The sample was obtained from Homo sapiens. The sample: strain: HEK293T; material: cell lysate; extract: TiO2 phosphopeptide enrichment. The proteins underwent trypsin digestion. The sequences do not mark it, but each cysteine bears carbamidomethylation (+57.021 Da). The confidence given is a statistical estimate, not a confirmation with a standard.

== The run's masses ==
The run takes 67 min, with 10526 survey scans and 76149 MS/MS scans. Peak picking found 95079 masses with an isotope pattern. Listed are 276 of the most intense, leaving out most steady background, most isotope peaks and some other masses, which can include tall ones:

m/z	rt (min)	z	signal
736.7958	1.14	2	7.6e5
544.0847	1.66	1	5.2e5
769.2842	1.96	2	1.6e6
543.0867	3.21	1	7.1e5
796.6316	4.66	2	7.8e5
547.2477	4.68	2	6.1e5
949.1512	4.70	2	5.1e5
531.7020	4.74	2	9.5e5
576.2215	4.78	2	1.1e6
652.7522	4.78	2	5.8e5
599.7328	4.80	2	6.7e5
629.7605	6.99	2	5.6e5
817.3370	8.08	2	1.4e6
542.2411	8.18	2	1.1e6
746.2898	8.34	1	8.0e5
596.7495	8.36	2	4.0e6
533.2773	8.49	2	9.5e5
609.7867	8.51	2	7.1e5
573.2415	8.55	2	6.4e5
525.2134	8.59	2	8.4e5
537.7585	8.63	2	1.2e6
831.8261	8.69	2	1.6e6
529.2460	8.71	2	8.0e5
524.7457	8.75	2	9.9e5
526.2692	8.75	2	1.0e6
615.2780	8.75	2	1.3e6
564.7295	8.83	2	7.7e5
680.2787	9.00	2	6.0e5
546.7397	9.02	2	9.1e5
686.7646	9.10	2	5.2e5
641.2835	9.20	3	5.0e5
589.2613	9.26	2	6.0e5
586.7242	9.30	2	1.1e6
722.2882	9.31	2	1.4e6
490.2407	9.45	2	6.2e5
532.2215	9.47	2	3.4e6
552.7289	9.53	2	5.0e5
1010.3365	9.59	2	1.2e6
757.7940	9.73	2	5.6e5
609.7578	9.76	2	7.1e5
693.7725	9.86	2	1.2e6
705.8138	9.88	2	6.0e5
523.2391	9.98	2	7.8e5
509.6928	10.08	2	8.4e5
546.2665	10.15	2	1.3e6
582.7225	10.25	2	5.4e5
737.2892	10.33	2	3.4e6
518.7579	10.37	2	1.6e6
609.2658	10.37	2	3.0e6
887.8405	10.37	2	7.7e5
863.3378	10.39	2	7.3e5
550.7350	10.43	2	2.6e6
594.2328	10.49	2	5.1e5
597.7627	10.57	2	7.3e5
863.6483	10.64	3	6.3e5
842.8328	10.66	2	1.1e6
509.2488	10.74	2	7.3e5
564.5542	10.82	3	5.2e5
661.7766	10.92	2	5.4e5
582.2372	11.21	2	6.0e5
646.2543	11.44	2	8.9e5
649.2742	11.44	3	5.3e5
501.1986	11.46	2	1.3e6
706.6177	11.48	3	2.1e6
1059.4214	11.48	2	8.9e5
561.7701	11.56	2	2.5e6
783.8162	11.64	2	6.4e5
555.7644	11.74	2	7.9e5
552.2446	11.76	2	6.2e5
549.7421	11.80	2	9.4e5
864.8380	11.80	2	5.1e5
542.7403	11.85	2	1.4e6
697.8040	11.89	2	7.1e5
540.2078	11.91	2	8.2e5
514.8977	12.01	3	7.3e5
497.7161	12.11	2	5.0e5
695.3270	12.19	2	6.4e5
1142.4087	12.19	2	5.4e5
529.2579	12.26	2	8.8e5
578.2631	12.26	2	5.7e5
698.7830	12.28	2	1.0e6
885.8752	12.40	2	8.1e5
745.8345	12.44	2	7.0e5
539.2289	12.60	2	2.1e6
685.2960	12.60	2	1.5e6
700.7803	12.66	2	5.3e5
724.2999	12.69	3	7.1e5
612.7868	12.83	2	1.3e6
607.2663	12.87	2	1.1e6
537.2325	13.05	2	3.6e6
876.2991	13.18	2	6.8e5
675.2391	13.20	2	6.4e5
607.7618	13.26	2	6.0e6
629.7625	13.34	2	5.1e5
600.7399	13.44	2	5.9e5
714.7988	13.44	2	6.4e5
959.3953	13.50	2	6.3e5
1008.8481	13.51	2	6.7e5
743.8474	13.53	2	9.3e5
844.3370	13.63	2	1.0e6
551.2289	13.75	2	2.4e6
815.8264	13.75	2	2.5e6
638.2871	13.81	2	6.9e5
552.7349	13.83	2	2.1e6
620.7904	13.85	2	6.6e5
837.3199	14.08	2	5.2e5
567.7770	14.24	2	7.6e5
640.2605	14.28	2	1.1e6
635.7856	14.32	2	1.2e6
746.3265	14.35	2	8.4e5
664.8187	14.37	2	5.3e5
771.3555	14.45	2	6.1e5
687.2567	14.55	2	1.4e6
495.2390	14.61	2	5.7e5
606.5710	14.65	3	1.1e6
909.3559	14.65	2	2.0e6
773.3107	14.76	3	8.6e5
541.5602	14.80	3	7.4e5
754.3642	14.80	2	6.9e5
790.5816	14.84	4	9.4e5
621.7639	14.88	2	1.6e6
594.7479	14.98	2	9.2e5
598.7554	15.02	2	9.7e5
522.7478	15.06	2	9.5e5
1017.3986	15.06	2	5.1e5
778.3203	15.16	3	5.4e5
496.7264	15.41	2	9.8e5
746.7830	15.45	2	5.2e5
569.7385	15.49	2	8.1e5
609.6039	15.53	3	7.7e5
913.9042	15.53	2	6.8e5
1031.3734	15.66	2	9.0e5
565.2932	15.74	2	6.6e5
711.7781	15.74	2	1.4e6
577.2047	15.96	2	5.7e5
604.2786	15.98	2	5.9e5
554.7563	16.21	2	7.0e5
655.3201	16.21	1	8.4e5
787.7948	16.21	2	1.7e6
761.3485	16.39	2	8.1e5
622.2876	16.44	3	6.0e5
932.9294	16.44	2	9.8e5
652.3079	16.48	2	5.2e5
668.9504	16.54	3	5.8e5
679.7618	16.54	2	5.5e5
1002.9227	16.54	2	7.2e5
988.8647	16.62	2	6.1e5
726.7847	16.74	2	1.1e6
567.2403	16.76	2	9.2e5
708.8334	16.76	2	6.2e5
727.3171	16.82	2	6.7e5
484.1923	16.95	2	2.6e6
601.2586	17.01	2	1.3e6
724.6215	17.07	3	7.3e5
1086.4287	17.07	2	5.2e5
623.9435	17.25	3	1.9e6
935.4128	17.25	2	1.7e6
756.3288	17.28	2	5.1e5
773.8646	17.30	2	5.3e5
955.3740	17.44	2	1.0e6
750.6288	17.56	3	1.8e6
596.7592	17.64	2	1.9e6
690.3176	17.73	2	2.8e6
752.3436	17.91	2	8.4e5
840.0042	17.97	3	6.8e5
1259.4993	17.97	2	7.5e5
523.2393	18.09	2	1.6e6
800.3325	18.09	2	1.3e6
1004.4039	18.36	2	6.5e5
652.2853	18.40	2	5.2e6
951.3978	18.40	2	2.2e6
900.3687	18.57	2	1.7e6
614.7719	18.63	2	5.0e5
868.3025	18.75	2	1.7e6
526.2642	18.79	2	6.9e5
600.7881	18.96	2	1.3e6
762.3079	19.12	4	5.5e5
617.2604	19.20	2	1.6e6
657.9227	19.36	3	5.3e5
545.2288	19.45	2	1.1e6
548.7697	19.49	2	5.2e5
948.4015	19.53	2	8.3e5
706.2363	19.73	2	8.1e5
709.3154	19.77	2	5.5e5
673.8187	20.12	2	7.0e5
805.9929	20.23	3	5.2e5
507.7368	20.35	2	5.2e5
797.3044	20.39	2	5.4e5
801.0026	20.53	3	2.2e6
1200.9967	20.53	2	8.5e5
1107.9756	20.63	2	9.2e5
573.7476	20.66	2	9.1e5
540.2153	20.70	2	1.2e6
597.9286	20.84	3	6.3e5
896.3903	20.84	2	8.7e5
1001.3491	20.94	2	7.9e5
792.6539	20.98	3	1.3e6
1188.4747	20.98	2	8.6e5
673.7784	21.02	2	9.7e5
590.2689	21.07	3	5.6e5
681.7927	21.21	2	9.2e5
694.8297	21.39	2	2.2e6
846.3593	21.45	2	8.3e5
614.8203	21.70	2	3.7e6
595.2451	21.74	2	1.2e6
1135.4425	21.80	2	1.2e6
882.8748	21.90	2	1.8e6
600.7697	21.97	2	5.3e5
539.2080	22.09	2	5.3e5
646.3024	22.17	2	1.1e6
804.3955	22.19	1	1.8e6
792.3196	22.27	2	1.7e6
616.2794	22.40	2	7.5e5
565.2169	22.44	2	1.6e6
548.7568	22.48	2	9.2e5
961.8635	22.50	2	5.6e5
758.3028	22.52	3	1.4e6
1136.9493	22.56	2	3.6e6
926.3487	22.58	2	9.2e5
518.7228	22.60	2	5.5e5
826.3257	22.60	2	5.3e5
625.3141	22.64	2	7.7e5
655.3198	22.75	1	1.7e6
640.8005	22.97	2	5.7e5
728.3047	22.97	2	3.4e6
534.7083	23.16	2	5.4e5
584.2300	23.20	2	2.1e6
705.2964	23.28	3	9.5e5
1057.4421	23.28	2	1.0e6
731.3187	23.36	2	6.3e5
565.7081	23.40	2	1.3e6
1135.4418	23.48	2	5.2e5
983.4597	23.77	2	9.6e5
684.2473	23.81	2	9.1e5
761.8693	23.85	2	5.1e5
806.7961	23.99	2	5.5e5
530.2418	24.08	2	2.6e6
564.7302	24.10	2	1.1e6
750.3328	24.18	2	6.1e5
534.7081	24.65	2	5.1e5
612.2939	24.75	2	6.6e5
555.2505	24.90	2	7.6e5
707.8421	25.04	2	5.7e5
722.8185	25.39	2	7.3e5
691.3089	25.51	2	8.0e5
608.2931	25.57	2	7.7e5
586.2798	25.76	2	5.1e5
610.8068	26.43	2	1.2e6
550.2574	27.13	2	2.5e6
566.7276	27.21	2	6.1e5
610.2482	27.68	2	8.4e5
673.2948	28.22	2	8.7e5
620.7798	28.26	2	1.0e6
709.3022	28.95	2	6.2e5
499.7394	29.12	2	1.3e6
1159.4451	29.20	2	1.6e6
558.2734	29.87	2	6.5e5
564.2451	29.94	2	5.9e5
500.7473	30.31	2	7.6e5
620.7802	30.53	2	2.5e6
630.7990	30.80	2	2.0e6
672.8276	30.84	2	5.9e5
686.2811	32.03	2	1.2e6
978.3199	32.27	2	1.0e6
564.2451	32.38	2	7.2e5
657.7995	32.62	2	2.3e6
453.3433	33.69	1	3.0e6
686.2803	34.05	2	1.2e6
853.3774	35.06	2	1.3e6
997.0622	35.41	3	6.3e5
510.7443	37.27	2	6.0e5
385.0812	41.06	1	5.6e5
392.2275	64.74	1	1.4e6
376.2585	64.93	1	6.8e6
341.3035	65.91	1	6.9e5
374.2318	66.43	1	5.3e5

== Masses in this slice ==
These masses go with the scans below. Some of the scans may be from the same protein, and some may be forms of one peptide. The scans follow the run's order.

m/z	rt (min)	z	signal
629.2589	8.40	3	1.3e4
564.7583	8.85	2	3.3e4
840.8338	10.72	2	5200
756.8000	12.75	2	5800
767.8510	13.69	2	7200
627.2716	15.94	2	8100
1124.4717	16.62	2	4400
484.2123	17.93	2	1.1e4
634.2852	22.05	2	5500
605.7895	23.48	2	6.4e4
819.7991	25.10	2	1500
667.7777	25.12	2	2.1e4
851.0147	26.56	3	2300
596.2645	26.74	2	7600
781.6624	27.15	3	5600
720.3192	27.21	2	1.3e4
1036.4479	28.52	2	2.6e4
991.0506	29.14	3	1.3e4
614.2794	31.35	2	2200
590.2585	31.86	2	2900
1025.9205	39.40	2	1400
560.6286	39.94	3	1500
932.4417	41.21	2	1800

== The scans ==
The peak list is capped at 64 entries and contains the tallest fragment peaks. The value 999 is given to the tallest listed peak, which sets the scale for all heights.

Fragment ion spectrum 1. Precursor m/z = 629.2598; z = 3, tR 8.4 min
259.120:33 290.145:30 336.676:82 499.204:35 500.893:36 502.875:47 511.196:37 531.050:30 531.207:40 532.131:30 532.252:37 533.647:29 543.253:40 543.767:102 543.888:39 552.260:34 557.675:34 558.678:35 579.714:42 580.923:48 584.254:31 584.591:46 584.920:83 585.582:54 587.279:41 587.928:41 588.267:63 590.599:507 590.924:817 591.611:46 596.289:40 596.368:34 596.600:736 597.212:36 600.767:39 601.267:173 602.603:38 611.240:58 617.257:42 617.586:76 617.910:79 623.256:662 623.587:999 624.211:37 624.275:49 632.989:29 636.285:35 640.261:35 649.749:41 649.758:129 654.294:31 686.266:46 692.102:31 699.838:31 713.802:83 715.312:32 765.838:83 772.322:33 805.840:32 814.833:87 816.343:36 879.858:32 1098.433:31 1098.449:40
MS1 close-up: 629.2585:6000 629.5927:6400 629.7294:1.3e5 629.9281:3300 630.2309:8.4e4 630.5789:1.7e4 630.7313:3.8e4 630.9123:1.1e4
Candidate: QESDKN[Deamidated]GES[Phospho]ASPERDR
Assignment confidence: 35%
Close rivals: none of these (confidence 65%)
From: Mediator of DNA damage checkpoint protein 1 (MDC1, Q14676), if the peptide is right
Peak labels:
290.15,y2
336.68,y5^2+
499.20,y8^2+
649.76,y11^2+
713.80,y12^2+
814.83,y14^2+
588.27,b5
543.25,y10-H3PO4^2+
600.77,y11-H3PO4^2+
765.84,y14-H3PO4^2+
805.84,y14-H2O^2+
686.27,b6-NH3
596.60,prec-H3PO4^3+
623.26,prec-H2O^3+
623.59,prec-NH3^3+

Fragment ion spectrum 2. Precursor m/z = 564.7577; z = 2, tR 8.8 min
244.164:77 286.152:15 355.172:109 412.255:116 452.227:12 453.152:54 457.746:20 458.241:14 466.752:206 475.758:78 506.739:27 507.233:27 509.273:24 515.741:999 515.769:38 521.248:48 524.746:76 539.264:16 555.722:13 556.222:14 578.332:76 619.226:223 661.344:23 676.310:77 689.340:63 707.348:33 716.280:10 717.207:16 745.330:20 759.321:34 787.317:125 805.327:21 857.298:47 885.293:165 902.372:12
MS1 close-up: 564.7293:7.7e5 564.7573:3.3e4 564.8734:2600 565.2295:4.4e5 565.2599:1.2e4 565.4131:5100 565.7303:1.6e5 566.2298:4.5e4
Candidate: PEEPPS[Phospho]APPK
Assignment confidence: 35%
Close rivals: none of these (confidence 65%)
From: Protein sidekick-1 (SDK1, Q7Z5N4), if the peptide is right
Peak labels:
244.16,y2
412.26,y4
676.31,y6
578.33,y6-H3PO4
515.77,prec-H3PO4^2+

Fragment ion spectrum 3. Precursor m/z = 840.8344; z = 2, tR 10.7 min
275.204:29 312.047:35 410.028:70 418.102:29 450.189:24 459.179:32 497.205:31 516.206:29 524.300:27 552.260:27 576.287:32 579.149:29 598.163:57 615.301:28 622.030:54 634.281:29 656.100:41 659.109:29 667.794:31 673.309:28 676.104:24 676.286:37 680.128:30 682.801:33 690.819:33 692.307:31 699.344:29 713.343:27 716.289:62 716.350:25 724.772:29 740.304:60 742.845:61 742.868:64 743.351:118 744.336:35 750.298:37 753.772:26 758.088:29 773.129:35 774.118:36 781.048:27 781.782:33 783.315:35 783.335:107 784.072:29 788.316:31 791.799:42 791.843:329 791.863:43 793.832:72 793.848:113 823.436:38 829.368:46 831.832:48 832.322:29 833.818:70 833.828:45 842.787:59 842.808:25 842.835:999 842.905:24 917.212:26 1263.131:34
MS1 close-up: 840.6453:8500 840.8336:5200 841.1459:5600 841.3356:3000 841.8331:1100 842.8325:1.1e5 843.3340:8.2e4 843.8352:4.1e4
Candidate: SDQQGEALDS[Phospho]S[Phospho]QKK
Assignment confidence: 90%
From: Leucine-rich repeat flightless-interacting protein 1 (LRRFIP1, Q32MZ4)
Peak labels:
275.20,y2
459.18,b4
516.21,b5
716.29,b7
829.37,b8
552.26,y4-H2O
690.82,y12-H3PO4^2+
788.32,y13-H2O^2+
791.84,prec-H3PO4^2+
831.83,prec-H2O^2+
832.32,prec-NH3^2+

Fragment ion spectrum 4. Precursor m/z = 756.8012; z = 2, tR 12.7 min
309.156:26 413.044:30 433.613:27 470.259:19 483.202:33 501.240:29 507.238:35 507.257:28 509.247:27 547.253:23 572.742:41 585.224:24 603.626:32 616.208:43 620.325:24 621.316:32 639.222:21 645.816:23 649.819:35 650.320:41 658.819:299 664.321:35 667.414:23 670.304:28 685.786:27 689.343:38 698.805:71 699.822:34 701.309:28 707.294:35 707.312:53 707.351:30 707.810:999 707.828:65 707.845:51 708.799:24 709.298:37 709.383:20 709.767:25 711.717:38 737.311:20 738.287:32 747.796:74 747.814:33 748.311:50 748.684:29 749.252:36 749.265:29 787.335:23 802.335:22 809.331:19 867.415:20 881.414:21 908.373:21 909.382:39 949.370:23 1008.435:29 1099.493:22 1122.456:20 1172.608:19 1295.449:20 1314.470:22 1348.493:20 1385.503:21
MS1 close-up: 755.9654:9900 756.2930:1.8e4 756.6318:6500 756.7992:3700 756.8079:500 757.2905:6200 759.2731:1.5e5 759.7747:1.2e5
Candidate: KAES[Phospho]TES[Phospho]IGSSEK
Assignment confidence: 50%
Close rivals: KAES[Phospho]T[Phospho]ESIGSSEK (confidence 20%); KAEST[Phospho]ES[Phospho]IGSSEK (confidence 15%)
The peaks do not settle the modification site.
From: Regulator of nonsense transcripts 3B (UPF3B, Q9BZI7)
Peak labels for the first candidate:
507.24,y5
620.33,y6
787.34,y7
689.34,y7-H3PO4
1295.45,y11-H2O
908.37,b8-H3PO4
483.20,b9-H3PO4^2+
1348.49,b12-H2O
707.81,prec-H3PO4^2+
747.80,prec-H2O^2+

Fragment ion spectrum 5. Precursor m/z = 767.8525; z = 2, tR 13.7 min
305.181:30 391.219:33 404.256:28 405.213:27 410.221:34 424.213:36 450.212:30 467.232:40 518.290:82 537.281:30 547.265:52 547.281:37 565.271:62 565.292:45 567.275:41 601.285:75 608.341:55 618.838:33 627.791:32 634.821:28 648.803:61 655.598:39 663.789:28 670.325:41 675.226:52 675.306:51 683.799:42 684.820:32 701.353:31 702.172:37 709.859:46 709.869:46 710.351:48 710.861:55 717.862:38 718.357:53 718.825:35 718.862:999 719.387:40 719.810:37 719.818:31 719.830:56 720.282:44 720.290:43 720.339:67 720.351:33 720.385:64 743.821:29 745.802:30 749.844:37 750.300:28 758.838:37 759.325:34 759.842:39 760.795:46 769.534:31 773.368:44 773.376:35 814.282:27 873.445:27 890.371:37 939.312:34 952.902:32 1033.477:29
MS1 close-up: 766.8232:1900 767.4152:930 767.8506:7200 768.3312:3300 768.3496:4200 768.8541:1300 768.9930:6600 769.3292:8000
Candidate: PAATSHVEGS[Phospho]GGVSAK
Assignment confidence: 80%
Close rivals: none of these (confidence 20%)
From: Zinc finger protein 512 (ZNF512, Q96ME7), if the peptide is right
Peak labels:
305.18,y3
404.26,y4
518.29,y6
683.80,y14^2+
565.27,b6
773.38,y9-H3PO4
634.82,y14-H3PO4^2+
670.33,y15-H3PO4^2+
547.27,b6-H2O
1033.48,b12-H3PO4
718.86,prec-H3PO4^2+
758.84,prec-H2O^2+
759.33,prec-NH3^2+

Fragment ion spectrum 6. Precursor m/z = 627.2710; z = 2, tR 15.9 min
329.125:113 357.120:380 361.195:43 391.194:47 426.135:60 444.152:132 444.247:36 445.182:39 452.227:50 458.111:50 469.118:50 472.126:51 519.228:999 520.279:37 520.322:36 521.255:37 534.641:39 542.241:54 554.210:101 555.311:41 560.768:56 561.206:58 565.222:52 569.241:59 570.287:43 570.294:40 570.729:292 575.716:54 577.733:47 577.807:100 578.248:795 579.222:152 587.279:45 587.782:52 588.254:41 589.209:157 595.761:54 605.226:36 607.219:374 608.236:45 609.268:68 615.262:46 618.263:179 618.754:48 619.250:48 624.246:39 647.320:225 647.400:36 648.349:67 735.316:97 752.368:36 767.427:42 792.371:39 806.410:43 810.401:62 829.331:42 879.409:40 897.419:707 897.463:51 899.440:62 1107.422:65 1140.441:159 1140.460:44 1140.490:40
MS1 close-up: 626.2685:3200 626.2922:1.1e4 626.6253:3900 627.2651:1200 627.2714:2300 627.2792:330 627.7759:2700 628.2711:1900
Candidate: LY[Phospho]SYKPCDK
Assignment confidence: 99%
From: Bifunctional 3'-5' exonuclease/ATP-dependent helicase WRN (WRN, Q14191)
Peak labels:
519.23,y4
647.32,y5
897.42,y7
1140.44,y8
570.73,y8^2+
357.12,b2
444.15,b3
607.22,b4
735.32,b5
1107.42,b8
554.21,b8^2+
792.37,y6-H2O
879.41,y7-H2O
426.14,b3-H2O
589.21,b4-H2O
329.13,a2
579.22,a4
618.26,prec-H2O^2+
618.75,prec-NH3^2+
619.25,prec-NH3^2+ M+1

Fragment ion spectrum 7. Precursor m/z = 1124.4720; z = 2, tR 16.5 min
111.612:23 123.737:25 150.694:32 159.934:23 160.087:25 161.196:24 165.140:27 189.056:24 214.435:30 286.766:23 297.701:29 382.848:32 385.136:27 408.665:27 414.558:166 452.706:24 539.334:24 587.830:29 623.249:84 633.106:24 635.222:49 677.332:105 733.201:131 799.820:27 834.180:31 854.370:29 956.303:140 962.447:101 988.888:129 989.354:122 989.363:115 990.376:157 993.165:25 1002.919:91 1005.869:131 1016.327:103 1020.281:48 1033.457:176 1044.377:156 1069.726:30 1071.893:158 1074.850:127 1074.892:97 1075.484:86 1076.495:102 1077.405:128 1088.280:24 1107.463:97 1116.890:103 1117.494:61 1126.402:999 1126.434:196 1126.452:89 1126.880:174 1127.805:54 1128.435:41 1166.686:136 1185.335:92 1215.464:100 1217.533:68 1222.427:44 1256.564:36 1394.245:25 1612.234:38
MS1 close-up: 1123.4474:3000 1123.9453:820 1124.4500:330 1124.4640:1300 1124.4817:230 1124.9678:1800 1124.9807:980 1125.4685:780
Candidate: GHTDTEGRPPS[Phospho]PPPTST[Phospho]PEK
Assignment confidence: 30%
Close rivals: GHTDTEGRPPS[Phospho]PPPTS[Phospho]TPEK (confidence 15%); GHTDTEGRPPS[Phospho]PPPT[Phospho]STPEK (confidence 5%); none of these (confidence 50%)
The peaks do not settle the modification site.
From: Heat shock factor protein 1 (HSF1, Q00613), if the peptide is right
Peak labels for the first candidate:
1033.46,y9
854.37,b8
1215.46,b11
623.25,b6-H2O
1117.49,b11-H3PO4
1075.48,prec-H3PO4^2+

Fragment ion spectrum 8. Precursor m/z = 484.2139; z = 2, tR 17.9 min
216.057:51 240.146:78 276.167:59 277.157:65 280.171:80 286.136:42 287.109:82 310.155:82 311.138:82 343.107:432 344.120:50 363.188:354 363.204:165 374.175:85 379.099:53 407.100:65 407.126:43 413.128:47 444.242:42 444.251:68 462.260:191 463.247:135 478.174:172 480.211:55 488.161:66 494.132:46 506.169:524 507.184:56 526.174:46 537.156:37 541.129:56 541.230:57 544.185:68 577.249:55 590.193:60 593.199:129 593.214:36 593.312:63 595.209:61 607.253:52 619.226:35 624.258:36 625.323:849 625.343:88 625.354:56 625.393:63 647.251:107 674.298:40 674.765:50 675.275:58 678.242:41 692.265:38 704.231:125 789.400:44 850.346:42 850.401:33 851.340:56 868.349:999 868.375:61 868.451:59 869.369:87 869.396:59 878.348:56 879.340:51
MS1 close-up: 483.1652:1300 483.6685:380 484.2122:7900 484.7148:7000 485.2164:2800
Candidate: VY[Phospho]YVSEK
Assignment confidence: 99%
From: 60S ribosome subunit biogenesis protein NIP7 homolog (NIP7, Q9Y221)
Peak labels:
363.19,y3
462.26,y4
625.32,y5
868.35,y6
343.11,b2
506.17,b3
692.27,b5
444.24,y4-H2O
850.35,y6-H2O
488.16,b3-H2O
478.17,a3
407.10,internal Y[Phospho]Y
593.20,internal Y[Phospho]YVS

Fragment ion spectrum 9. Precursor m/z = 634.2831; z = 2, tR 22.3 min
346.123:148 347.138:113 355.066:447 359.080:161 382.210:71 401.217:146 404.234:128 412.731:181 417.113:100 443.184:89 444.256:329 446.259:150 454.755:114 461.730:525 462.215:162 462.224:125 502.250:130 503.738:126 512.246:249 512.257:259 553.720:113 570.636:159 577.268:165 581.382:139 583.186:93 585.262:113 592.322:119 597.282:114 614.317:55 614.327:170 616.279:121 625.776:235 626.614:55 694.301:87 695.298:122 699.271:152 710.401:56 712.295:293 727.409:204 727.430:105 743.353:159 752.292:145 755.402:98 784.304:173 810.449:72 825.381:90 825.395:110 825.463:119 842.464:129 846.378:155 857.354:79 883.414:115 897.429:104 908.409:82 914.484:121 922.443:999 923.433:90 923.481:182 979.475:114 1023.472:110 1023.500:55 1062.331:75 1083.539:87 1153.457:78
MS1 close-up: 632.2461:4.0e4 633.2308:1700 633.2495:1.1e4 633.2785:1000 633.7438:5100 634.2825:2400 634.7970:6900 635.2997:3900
Candidate: DETPLST[Phospho]PTAR
Assignment confidence: 60%
Close rivals: DETPLS[Phospho]TPTAR (confidence 35%)
The peaks do not settle the modification site.
From: Dachshund homolog 1 (DACH1, Q9UI36)
Peak labels for the first candidate:
444.26,y4
712.30,y6
825.38,y7
922.44,y8
461.73,y8^2+
1023.50,y9
512.25,y9^2+
346.12,b3
443.18,b4
614.33,y6-H3PO4
694.30,y6-H2O
727.41,y7-H3PO4
412.73,y8-H3PO4^2+
503.74,y9-NH3^2+
625.78,prec-NH3^2+

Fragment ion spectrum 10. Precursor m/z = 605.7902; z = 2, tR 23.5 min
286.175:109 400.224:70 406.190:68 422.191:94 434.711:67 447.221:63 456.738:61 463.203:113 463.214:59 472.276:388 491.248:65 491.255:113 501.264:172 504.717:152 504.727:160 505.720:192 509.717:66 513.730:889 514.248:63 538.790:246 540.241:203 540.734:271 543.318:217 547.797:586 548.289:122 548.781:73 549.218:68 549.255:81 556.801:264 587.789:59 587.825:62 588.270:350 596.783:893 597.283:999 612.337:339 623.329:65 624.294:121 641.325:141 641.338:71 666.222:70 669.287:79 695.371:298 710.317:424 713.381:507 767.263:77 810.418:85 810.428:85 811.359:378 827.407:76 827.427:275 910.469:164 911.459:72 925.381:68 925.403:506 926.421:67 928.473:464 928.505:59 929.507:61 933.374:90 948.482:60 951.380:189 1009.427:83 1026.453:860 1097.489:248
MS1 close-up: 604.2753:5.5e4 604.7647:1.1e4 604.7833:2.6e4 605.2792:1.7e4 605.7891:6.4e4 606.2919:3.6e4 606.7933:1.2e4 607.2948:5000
Candidate: LATNTS[Phospho]APDLK
Assignment confidence: 99%
From: Microtubule-associated protein 4 (MAP4, P27816)
Peak labels:
472.28,y4
543.32,y5
710.32,y6
811.36,y7
406.19,y7^2+
925.40,y8
463.20,y8^2+
1026.45,y9
513.73,y9^2+
1097.49,y10
549.26,y10^2+
286.18,b3
400.22,b4
501.26,b5
951.38,b9
612.34,y6-H3PO4
713.38,y7-H3PO4
827.43,y8-H3PO4
928.47,y9-H3PO4
1009.43,y9-NH3
504.73,y9-H2O^2+
540.24,y10-H2O^2+
540.73,y10-NH3^2+
641.33,b7-H3PO4
933.37,b9-H2O
556.80,prec-H3PO4^2+
596.78,prec-H2O^2+
597.28,prec-NH3^2+

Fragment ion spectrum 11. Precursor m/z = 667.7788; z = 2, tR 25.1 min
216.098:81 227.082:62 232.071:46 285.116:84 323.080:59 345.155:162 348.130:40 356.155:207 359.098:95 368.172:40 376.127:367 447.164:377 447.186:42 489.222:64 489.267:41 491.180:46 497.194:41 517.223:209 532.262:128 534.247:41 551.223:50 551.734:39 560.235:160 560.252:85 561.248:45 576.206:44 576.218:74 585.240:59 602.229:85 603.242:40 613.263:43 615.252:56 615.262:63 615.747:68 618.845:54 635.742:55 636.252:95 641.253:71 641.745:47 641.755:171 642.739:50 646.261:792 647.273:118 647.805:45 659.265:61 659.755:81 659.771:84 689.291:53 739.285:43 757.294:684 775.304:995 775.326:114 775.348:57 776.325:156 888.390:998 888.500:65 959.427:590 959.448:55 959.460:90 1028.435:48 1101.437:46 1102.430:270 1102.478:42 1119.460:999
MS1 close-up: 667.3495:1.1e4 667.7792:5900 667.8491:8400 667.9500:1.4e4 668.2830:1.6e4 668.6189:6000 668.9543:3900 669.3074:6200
Candidate: SQCALEEY[Phospho]VR
Assignment confidence: 99%
From: COUP transcription factor 2 (NR2F2, P24468) (or a close relative)
Peak labels:
517.22,y3
646.26,y4
775.30,y5
888.39,y6
959.43,y7
1119.46,y8
560.24,y8^2+
216.10,b2
376.13,b3
447.16,b4
560.25,b5
689.29,b6
757.29,y5-H2O
1101.44,y8-H2O
1102.43,y8-NH3
551.22,y8-H2O^2+
615.25,y9-H2O^2+
615.75,y9-NH3^2+
359.10,b3-NH3
348.13,a3
659.27,prec-NH3^2+
659.77,prec-NH3^2+ M+1

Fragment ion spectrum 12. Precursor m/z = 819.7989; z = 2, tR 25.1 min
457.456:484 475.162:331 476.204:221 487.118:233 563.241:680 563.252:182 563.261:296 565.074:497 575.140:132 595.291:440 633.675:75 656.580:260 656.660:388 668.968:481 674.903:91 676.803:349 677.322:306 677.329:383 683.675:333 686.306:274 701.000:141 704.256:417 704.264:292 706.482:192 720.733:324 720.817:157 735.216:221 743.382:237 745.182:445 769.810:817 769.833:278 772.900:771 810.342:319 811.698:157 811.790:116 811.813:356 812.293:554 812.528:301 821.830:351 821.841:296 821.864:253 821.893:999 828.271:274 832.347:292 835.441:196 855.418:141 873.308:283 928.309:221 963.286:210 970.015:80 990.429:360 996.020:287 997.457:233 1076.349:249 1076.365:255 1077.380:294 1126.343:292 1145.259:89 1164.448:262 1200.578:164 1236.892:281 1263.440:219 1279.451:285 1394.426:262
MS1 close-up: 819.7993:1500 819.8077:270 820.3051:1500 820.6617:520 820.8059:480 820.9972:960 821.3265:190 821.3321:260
Candidate: CAQDY[Phospho]NMLSDDAR
Assignment confidence: 90%
From: Little elongation complex subunit 2 (ICE2, Q659A1)
Peak labels:
476.20,y4
563.24,y5
1164.45,y9
1279.45,y10
704.26,y11^2+
475.16,b4
963.29,b7
1076.37,b8

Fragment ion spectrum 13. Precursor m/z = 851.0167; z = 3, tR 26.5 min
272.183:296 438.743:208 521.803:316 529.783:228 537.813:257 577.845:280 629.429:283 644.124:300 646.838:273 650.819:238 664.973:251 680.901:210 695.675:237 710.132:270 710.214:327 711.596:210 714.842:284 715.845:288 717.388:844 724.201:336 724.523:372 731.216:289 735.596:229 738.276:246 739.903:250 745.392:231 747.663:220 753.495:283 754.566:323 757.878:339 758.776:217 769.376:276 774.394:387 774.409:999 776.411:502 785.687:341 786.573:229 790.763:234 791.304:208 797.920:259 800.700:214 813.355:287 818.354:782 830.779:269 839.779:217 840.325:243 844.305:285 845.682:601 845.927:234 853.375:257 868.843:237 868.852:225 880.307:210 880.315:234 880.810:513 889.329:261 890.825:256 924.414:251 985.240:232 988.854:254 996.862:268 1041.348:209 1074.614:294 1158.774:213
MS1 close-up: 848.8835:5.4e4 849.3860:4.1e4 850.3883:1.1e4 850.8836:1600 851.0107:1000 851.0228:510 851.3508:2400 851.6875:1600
Candidate: unknown

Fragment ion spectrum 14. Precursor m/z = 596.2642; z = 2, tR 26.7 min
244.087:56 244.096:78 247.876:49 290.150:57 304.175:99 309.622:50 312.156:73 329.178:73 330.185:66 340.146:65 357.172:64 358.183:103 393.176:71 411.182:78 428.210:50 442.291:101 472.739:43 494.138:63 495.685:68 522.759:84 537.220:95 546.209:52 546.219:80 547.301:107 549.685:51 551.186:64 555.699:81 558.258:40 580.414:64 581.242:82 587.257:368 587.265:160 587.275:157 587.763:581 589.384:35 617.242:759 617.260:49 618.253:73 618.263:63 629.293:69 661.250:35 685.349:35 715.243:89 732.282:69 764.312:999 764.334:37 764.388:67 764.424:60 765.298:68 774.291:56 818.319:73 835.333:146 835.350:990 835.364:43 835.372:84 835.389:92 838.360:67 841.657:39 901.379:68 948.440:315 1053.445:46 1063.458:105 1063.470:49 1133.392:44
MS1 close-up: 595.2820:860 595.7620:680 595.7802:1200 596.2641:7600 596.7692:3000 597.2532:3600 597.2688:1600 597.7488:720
Candidate: QDIAFAY[Phospho]QR
Assignment confidence: 99%
From: Annexin A2 (ANXA2, P07355)
Peak labels:
546.21,y3
617.24,y4
764.31,y5
835.35,y6
948.44,y7
1063.46,y8
244.10,b2
357.17,b3
428.21,b4
818.32,y6-NH3
340.15,b3-NH3
411.18,b4-NH3
558.26,b5-NH3
629.29,b6-NH3
329.18,a3
587.26,prec-H2O^2+
290.15,internal AFA

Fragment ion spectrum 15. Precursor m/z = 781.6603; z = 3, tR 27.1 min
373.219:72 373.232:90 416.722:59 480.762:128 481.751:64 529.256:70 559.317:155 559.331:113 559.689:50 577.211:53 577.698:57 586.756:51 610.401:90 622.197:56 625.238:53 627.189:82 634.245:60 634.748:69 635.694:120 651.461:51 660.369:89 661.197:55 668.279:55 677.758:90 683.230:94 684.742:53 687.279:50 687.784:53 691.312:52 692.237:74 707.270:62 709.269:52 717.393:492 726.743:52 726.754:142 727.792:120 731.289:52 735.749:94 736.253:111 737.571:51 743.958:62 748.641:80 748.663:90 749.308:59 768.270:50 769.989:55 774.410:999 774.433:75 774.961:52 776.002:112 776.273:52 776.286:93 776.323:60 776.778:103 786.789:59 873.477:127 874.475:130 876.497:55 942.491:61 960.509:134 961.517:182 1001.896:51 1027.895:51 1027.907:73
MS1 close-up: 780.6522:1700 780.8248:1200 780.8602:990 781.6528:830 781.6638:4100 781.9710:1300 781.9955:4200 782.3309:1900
Candidate: RTSS[Phospho]TCS[Phospho]NESLSVGGTSVTPR
Assignment confidence: 10%
Close rivals: RTS[Phospho]STCS[Phospho]NESLSVGGTSVTPR (confidence 10%); RTSSTCS[Phospho]NES[Phospho]LSVGGTSVTPR (confidence 10%); RTSS[Phospho]TCSNES[Phospho]LSVGGTSVTPR (confidence 10%); none of these (confidence 60%)
The peaks do not settle the modification site.
From: TBC1 domain family member 4 (TBC1D4, O60343), if the peptide is right
Peak labels for the first candidate:
373.22,y3
559.32,y5
660.37,y6
717.39,y7
774.41,y8
873.48,y9
960.51,y10
480.76,y10^2+
635.69,b10^2+
692.24,b11^2+
735.75,b12^2+
942.49,y10-H2O
683.23,b11-H2O^2+
726.74,b12-H2O^2+
776.29,b13-H2O^2+
776.78,b13-NH3^2+
1027.90,b19-NH3^2+
736.25,b12^2+ M+1
874.48,y9 M+1

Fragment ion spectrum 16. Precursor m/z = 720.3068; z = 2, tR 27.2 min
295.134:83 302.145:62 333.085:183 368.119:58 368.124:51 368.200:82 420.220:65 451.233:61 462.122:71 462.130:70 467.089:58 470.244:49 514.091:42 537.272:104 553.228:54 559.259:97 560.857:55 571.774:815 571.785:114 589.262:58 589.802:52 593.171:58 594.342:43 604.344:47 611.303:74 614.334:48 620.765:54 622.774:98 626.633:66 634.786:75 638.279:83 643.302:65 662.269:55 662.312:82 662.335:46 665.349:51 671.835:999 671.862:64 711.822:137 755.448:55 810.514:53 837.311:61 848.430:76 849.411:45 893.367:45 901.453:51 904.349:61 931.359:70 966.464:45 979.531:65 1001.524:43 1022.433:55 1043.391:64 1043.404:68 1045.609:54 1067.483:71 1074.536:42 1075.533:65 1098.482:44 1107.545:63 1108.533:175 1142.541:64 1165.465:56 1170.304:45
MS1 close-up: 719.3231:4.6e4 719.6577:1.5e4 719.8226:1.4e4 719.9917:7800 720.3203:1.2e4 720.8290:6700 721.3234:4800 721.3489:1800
Candidate: AAASAHPLQMEAY[Phospho]
Assignment confidence: 90%
From: Isoform 6 of Transcription factor 7-like 2 (TCF7L2, Q9NQB0-6) (or a close relative)
Peak labels:
333.09,y2
462.13,y3
593.17,y4
931.36,y7
1107.55,b11

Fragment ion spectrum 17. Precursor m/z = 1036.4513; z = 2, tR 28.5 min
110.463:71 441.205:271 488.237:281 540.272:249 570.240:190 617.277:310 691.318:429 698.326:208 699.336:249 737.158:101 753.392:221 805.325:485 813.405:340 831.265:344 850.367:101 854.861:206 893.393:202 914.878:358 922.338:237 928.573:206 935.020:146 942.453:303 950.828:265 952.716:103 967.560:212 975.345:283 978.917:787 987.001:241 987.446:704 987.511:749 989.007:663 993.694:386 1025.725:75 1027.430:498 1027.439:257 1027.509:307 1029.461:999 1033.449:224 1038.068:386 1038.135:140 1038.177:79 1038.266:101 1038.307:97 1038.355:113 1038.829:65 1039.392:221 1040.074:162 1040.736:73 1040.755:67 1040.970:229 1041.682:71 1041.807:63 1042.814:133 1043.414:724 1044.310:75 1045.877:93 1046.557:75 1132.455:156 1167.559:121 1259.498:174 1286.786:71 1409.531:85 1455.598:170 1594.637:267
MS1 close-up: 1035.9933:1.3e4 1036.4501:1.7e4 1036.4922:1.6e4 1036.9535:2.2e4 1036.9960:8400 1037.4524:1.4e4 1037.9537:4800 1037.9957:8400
Candidate: SLYVAEY[Phospho]HSEPVEDEKP
Assignment confidence: 98%
From: Probable ATP-dependent RNA helicase DDX6 (DDX6, P26196)
Peak labels:
488.24,y4
617.28,y5
813.41,y7
942.45,y8
1029.46,y9
805.33,y13^2+
854.86,y14^2+
1043.41,b8
1259.50,b10
1455.60,b12
914.88,b15^2+
978.92,b16^2+
698.33,y6-H2O
987.45,prec-H3PO4^2+
1027.44,prec-H2O^2+
570.24,internal PVEDE

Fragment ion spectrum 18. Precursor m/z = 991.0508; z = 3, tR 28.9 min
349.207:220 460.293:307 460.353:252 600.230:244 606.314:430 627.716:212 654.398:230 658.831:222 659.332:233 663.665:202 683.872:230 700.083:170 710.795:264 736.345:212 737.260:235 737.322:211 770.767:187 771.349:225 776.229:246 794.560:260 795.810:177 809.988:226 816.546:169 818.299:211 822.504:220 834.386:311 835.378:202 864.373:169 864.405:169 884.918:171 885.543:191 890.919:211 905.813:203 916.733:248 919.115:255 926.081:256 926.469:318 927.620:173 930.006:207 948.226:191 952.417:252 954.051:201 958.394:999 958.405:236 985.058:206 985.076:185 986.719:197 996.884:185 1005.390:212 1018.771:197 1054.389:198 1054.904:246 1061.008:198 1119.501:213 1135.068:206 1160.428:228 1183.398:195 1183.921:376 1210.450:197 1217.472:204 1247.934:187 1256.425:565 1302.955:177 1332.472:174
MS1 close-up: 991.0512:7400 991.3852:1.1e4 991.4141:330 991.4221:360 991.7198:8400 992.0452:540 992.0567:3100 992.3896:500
Candidate: ALFKPPEDSQDDES[Phospho]DS[Phospho]DAEEEQTTK
Assignment confidence: 40%
Close rivals: ALFKPPEDS[Phospho]QDDESDS[Phospho]DAEEEQTTK (confidence 35%); ALFKPPEDS[Phospho]QDDES[Phospho]DSDAEEEQTTK (confidence 10%)
The peaks do not settle the modification site.
From: THO complex subunit 5 (THOC5, Q13769)
Peak labels for the first candidate:
349.21,y3
606.31,y5
864.41,y7
1217.47,y10
1332.47,y11
1256.43,y21^2+
460.29,b4
654.40,b6
1054.39,b18^2+
1183.40,b20^2+
1247.93,b21^2+
1119.50,y10-H3PO4
600.23,y10-H2O^2+
771.35,b14-H3PO4^2+
1005.39,b18-H3PO4^2+
1302.96,b22-H2O^2+
958.39,prec-H3PO4^3+
985.06,prec-H2O^3+

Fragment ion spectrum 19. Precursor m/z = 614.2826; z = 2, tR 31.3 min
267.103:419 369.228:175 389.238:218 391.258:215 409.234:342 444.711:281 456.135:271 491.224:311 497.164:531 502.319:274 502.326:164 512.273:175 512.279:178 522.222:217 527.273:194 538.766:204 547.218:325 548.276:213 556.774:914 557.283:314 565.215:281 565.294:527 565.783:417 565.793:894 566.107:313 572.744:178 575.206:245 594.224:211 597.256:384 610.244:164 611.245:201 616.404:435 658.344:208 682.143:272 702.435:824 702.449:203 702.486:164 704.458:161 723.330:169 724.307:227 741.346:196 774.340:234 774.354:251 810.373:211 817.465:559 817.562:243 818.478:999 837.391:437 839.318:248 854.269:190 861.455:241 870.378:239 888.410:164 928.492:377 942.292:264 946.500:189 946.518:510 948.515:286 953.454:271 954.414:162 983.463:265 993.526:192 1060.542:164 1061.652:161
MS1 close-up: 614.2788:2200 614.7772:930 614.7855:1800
Candidate: S[Phospho]NEDSLILEK
Assignment confidence: 99%
From: PHD finger protein 14 (PHF14, O94880)
Peak labels:
389.24,y3
502.33,y4
702.44,y6
817.47,y7
409.23,y7^2+
946.52,y8
1060.54,y9
839.32,b7
928.49,y8-H2O
741.35,b7-H3PO4
983.46,b9-H3PO4
565.29,prec-H3PO4^2+

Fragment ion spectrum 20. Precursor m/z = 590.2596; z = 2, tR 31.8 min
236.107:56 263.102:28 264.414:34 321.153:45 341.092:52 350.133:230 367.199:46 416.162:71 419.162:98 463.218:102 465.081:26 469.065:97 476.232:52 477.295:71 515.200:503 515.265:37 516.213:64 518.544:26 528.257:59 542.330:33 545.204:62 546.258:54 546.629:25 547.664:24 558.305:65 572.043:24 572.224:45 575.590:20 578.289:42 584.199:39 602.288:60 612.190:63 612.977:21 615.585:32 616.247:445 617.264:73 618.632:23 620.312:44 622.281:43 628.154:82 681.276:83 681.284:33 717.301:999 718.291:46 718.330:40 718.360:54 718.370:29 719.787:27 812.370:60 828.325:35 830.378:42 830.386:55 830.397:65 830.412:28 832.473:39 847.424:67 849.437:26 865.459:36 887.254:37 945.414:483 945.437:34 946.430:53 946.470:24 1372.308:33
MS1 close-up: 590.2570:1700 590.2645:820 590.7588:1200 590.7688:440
Candidate: SFDLTTPY[Phospho]R
Assignment confidence: 99%
From: Arf-GAP with Rho-GAP domain, ANK repeat and PH domain-containing protein 1 (ARAP1, Q96P48)
Peak labels:
515.20,y3
616.25,y4
717.30,y5
830.38,y6
350.13,b3
463.22,b4
812.37,y6-H2O
546.26,b5-H2O
263.10,internal FD

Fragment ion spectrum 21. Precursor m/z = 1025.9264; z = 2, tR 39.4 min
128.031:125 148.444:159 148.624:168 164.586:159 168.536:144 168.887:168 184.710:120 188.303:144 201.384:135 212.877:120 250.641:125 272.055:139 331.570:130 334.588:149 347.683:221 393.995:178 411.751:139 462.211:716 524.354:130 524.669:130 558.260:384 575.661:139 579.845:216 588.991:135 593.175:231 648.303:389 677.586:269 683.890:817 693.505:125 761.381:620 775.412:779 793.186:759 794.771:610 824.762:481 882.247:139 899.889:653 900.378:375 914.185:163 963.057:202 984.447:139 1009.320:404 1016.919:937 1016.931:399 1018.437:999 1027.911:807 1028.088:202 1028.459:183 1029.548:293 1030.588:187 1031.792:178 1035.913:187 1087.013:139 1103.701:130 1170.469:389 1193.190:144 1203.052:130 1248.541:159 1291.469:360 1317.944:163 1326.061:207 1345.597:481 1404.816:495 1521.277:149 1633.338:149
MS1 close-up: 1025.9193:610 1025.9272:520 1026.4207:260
Candidate: DHPY[Phospho]IQY[Phospho]NVLWEEGK
Assignment confidence: 90%
From: Symplekin (SYMPK, Q92797)
Peak labels:
462.21,y4
648.30,y5
761.38,y6
1345.60,y10
899.89,y13^2+
593.18,b4
1016.92,prec-H2O^2+
558.26,internal LWEE

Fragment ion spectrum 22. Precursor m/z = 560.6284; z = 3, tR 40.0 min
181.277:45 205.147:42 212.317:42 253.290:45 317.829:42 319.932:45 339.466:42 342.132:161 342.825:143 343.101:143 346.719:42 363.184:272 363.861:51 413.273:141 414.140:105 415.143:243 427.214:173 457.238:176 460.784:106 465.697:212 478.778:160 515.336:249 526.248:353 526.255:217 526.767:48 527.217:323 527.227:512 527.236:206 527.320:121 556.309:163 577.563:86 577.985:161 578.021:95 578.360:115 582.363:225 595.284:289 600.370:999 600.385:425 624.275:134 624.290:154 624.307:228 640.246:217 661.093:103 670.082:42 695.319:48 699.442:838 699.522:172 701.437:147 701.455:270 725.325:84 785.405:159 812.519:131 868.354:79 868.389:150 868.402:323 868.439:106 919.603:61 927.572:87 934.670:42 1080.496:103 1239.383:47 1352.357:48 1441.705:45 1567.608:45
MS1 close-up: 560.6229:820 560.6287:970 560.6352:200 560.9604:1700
Candidate: VY[Phospho]ALPEDLVEVKPK
Assignment confidence: 99%
From: Plastin-3 (PLS3, P13797)
Peak labels:
600.37,y5
699.44,y6
812.52,y7
343.10,b2
414.14,b3
527.23,b4
624.28,b5
868.35,b7
1080.50,b9
582.36,y5-H2O

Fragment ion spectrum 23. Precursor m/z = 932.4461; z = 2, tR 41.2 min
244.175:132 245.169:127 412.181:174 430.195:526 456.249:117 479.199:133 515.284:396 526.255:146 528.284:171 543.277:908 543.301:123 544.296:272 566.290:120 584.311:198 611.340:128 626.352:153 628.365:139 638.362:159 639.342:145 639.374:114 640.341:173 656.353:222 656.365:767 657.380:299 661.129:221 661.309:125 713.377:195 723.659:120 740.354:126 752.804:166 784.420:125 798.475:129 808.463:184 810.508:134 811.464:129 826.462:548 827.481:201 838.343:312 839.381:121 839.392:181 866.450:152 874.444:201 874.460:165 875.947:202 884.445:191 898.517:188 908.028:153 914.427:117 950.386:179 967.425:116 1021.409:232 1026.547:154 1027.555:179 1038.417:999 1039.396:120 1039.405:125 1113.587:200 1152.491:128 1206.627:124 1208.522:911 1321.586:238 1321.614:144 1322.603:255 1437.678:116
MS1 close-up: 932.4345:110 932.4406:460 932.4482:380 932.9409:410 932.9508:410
Candidate: SVNEILGLAESS[Phospho]PNEPK
Assignment confidence: 80%
Close rivals: SVNEILGLAES[Phospho]SPNEPK (confidence 20%)
The peaks do not settle the modification site.
From: Caspase activity and apoptosis inhibitor 1 (CAAP1, Q9H8G2)
Peak labels for the first candidate:
584.31,y5
838.34,y7
1038.42,y9
1208.52,y11
1321.61,y12
661.31,y12^2+
839.39,y15^2+
430.20,b4
543.28,b5
656.37,b6
713.38,b7
826.46,b8
1026.55,b10
1113.59,b11
566.29,y5-H2O
740.35,y7-H3PO4
412.18,b4-H2O
526.26,b5-NH3
638.36,b6-H2O
639.34,b6-NH3
808.46,b8-H2O
515.28,a5
628.37,a6
798.48,a8
456.25,internal VNEI
1027.56,b10 M+1

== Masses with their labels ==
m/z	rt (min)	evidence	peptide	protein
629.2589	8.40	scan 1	QESDKN[Deamidated]GES[Phospho]ASPERDR (only a guess)	MDC1, if the peptide is right
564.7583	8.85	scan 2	PEEPPS[Phospho]APPK (only a guess)	SDK1, if the peptide is right
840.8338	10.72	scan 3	SDQQGEALDS[Phospho]S[Phospho]QKK	LRRFIP1
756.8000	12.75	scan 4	KAES[Phospho]TES[Phospho]IGSSEK (site uncertain)	UPF3B
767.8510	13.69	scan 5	PAATSHVEGS[Phospho]GGVSAK (uncertain)	ZNF512, if the peptide is right
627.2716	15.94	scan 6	LY[Phospho]SYKPCDK	WRN
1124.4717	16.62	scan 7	GHTDTEGRPPS[Phospho]PPPTST[Phospho]PEK (only a guess)	HSF1, if the peptide is right
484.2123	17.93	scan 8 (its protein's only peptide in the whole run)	VY[Phospho]YVSEK	NIP7 (rests on one peptide)
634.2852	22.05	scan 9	DETPLST[Phospho]PTAR (site uncertain)	DACH1
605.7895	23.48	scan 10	LATNTS[Phospho]APDLK	MAP4
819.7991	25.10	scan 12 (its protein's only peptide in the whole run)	CAQDY[Phospho]NMLSDDAR	ICE2 (rests on one peptide)
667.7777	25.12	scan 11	SQCALEEY[Phospho]VR	NR2F2 (or a close relative)
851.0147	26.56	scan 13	unknown	-
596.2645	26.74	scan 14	QDIAFAY[Phospho]QR	ANXA2
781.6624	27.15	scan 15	RTSS[Phospho]TCS[Phospho]NESLSVGGTSVTPR (only a guess)	TBC1D4, if the peptide is right
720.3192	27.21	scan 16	AAASAHPLQMEAY[Phospho]	TCF7L2 (or a close relative)
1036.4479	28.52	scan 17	SLYVAEY[Phospho]HSEPVEDEKP	DDX6
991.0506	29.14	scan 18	ALFKPPEDSQDDES[Phospho]DS[Phospho]DAEEEQTTK (site uncertain)	THOC5
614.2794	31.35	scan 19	S[Phospho]NEDSLILEK	PHF14
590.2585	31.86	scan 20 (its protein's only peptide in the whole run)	SFDLTTPY[Phospho]R	ARAP1 (rests on one peptide)
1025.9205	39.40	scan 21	DHPY[Phospho]IQY[Phospho]NVLWEEGK	SYMPK
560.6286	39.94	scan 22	VY[Phospho]ALPEDLVEVKPK	PLS3
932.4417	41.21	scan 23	SVNEILGLAESS[Phospho]PNEPK (site uncertain)	CAAP1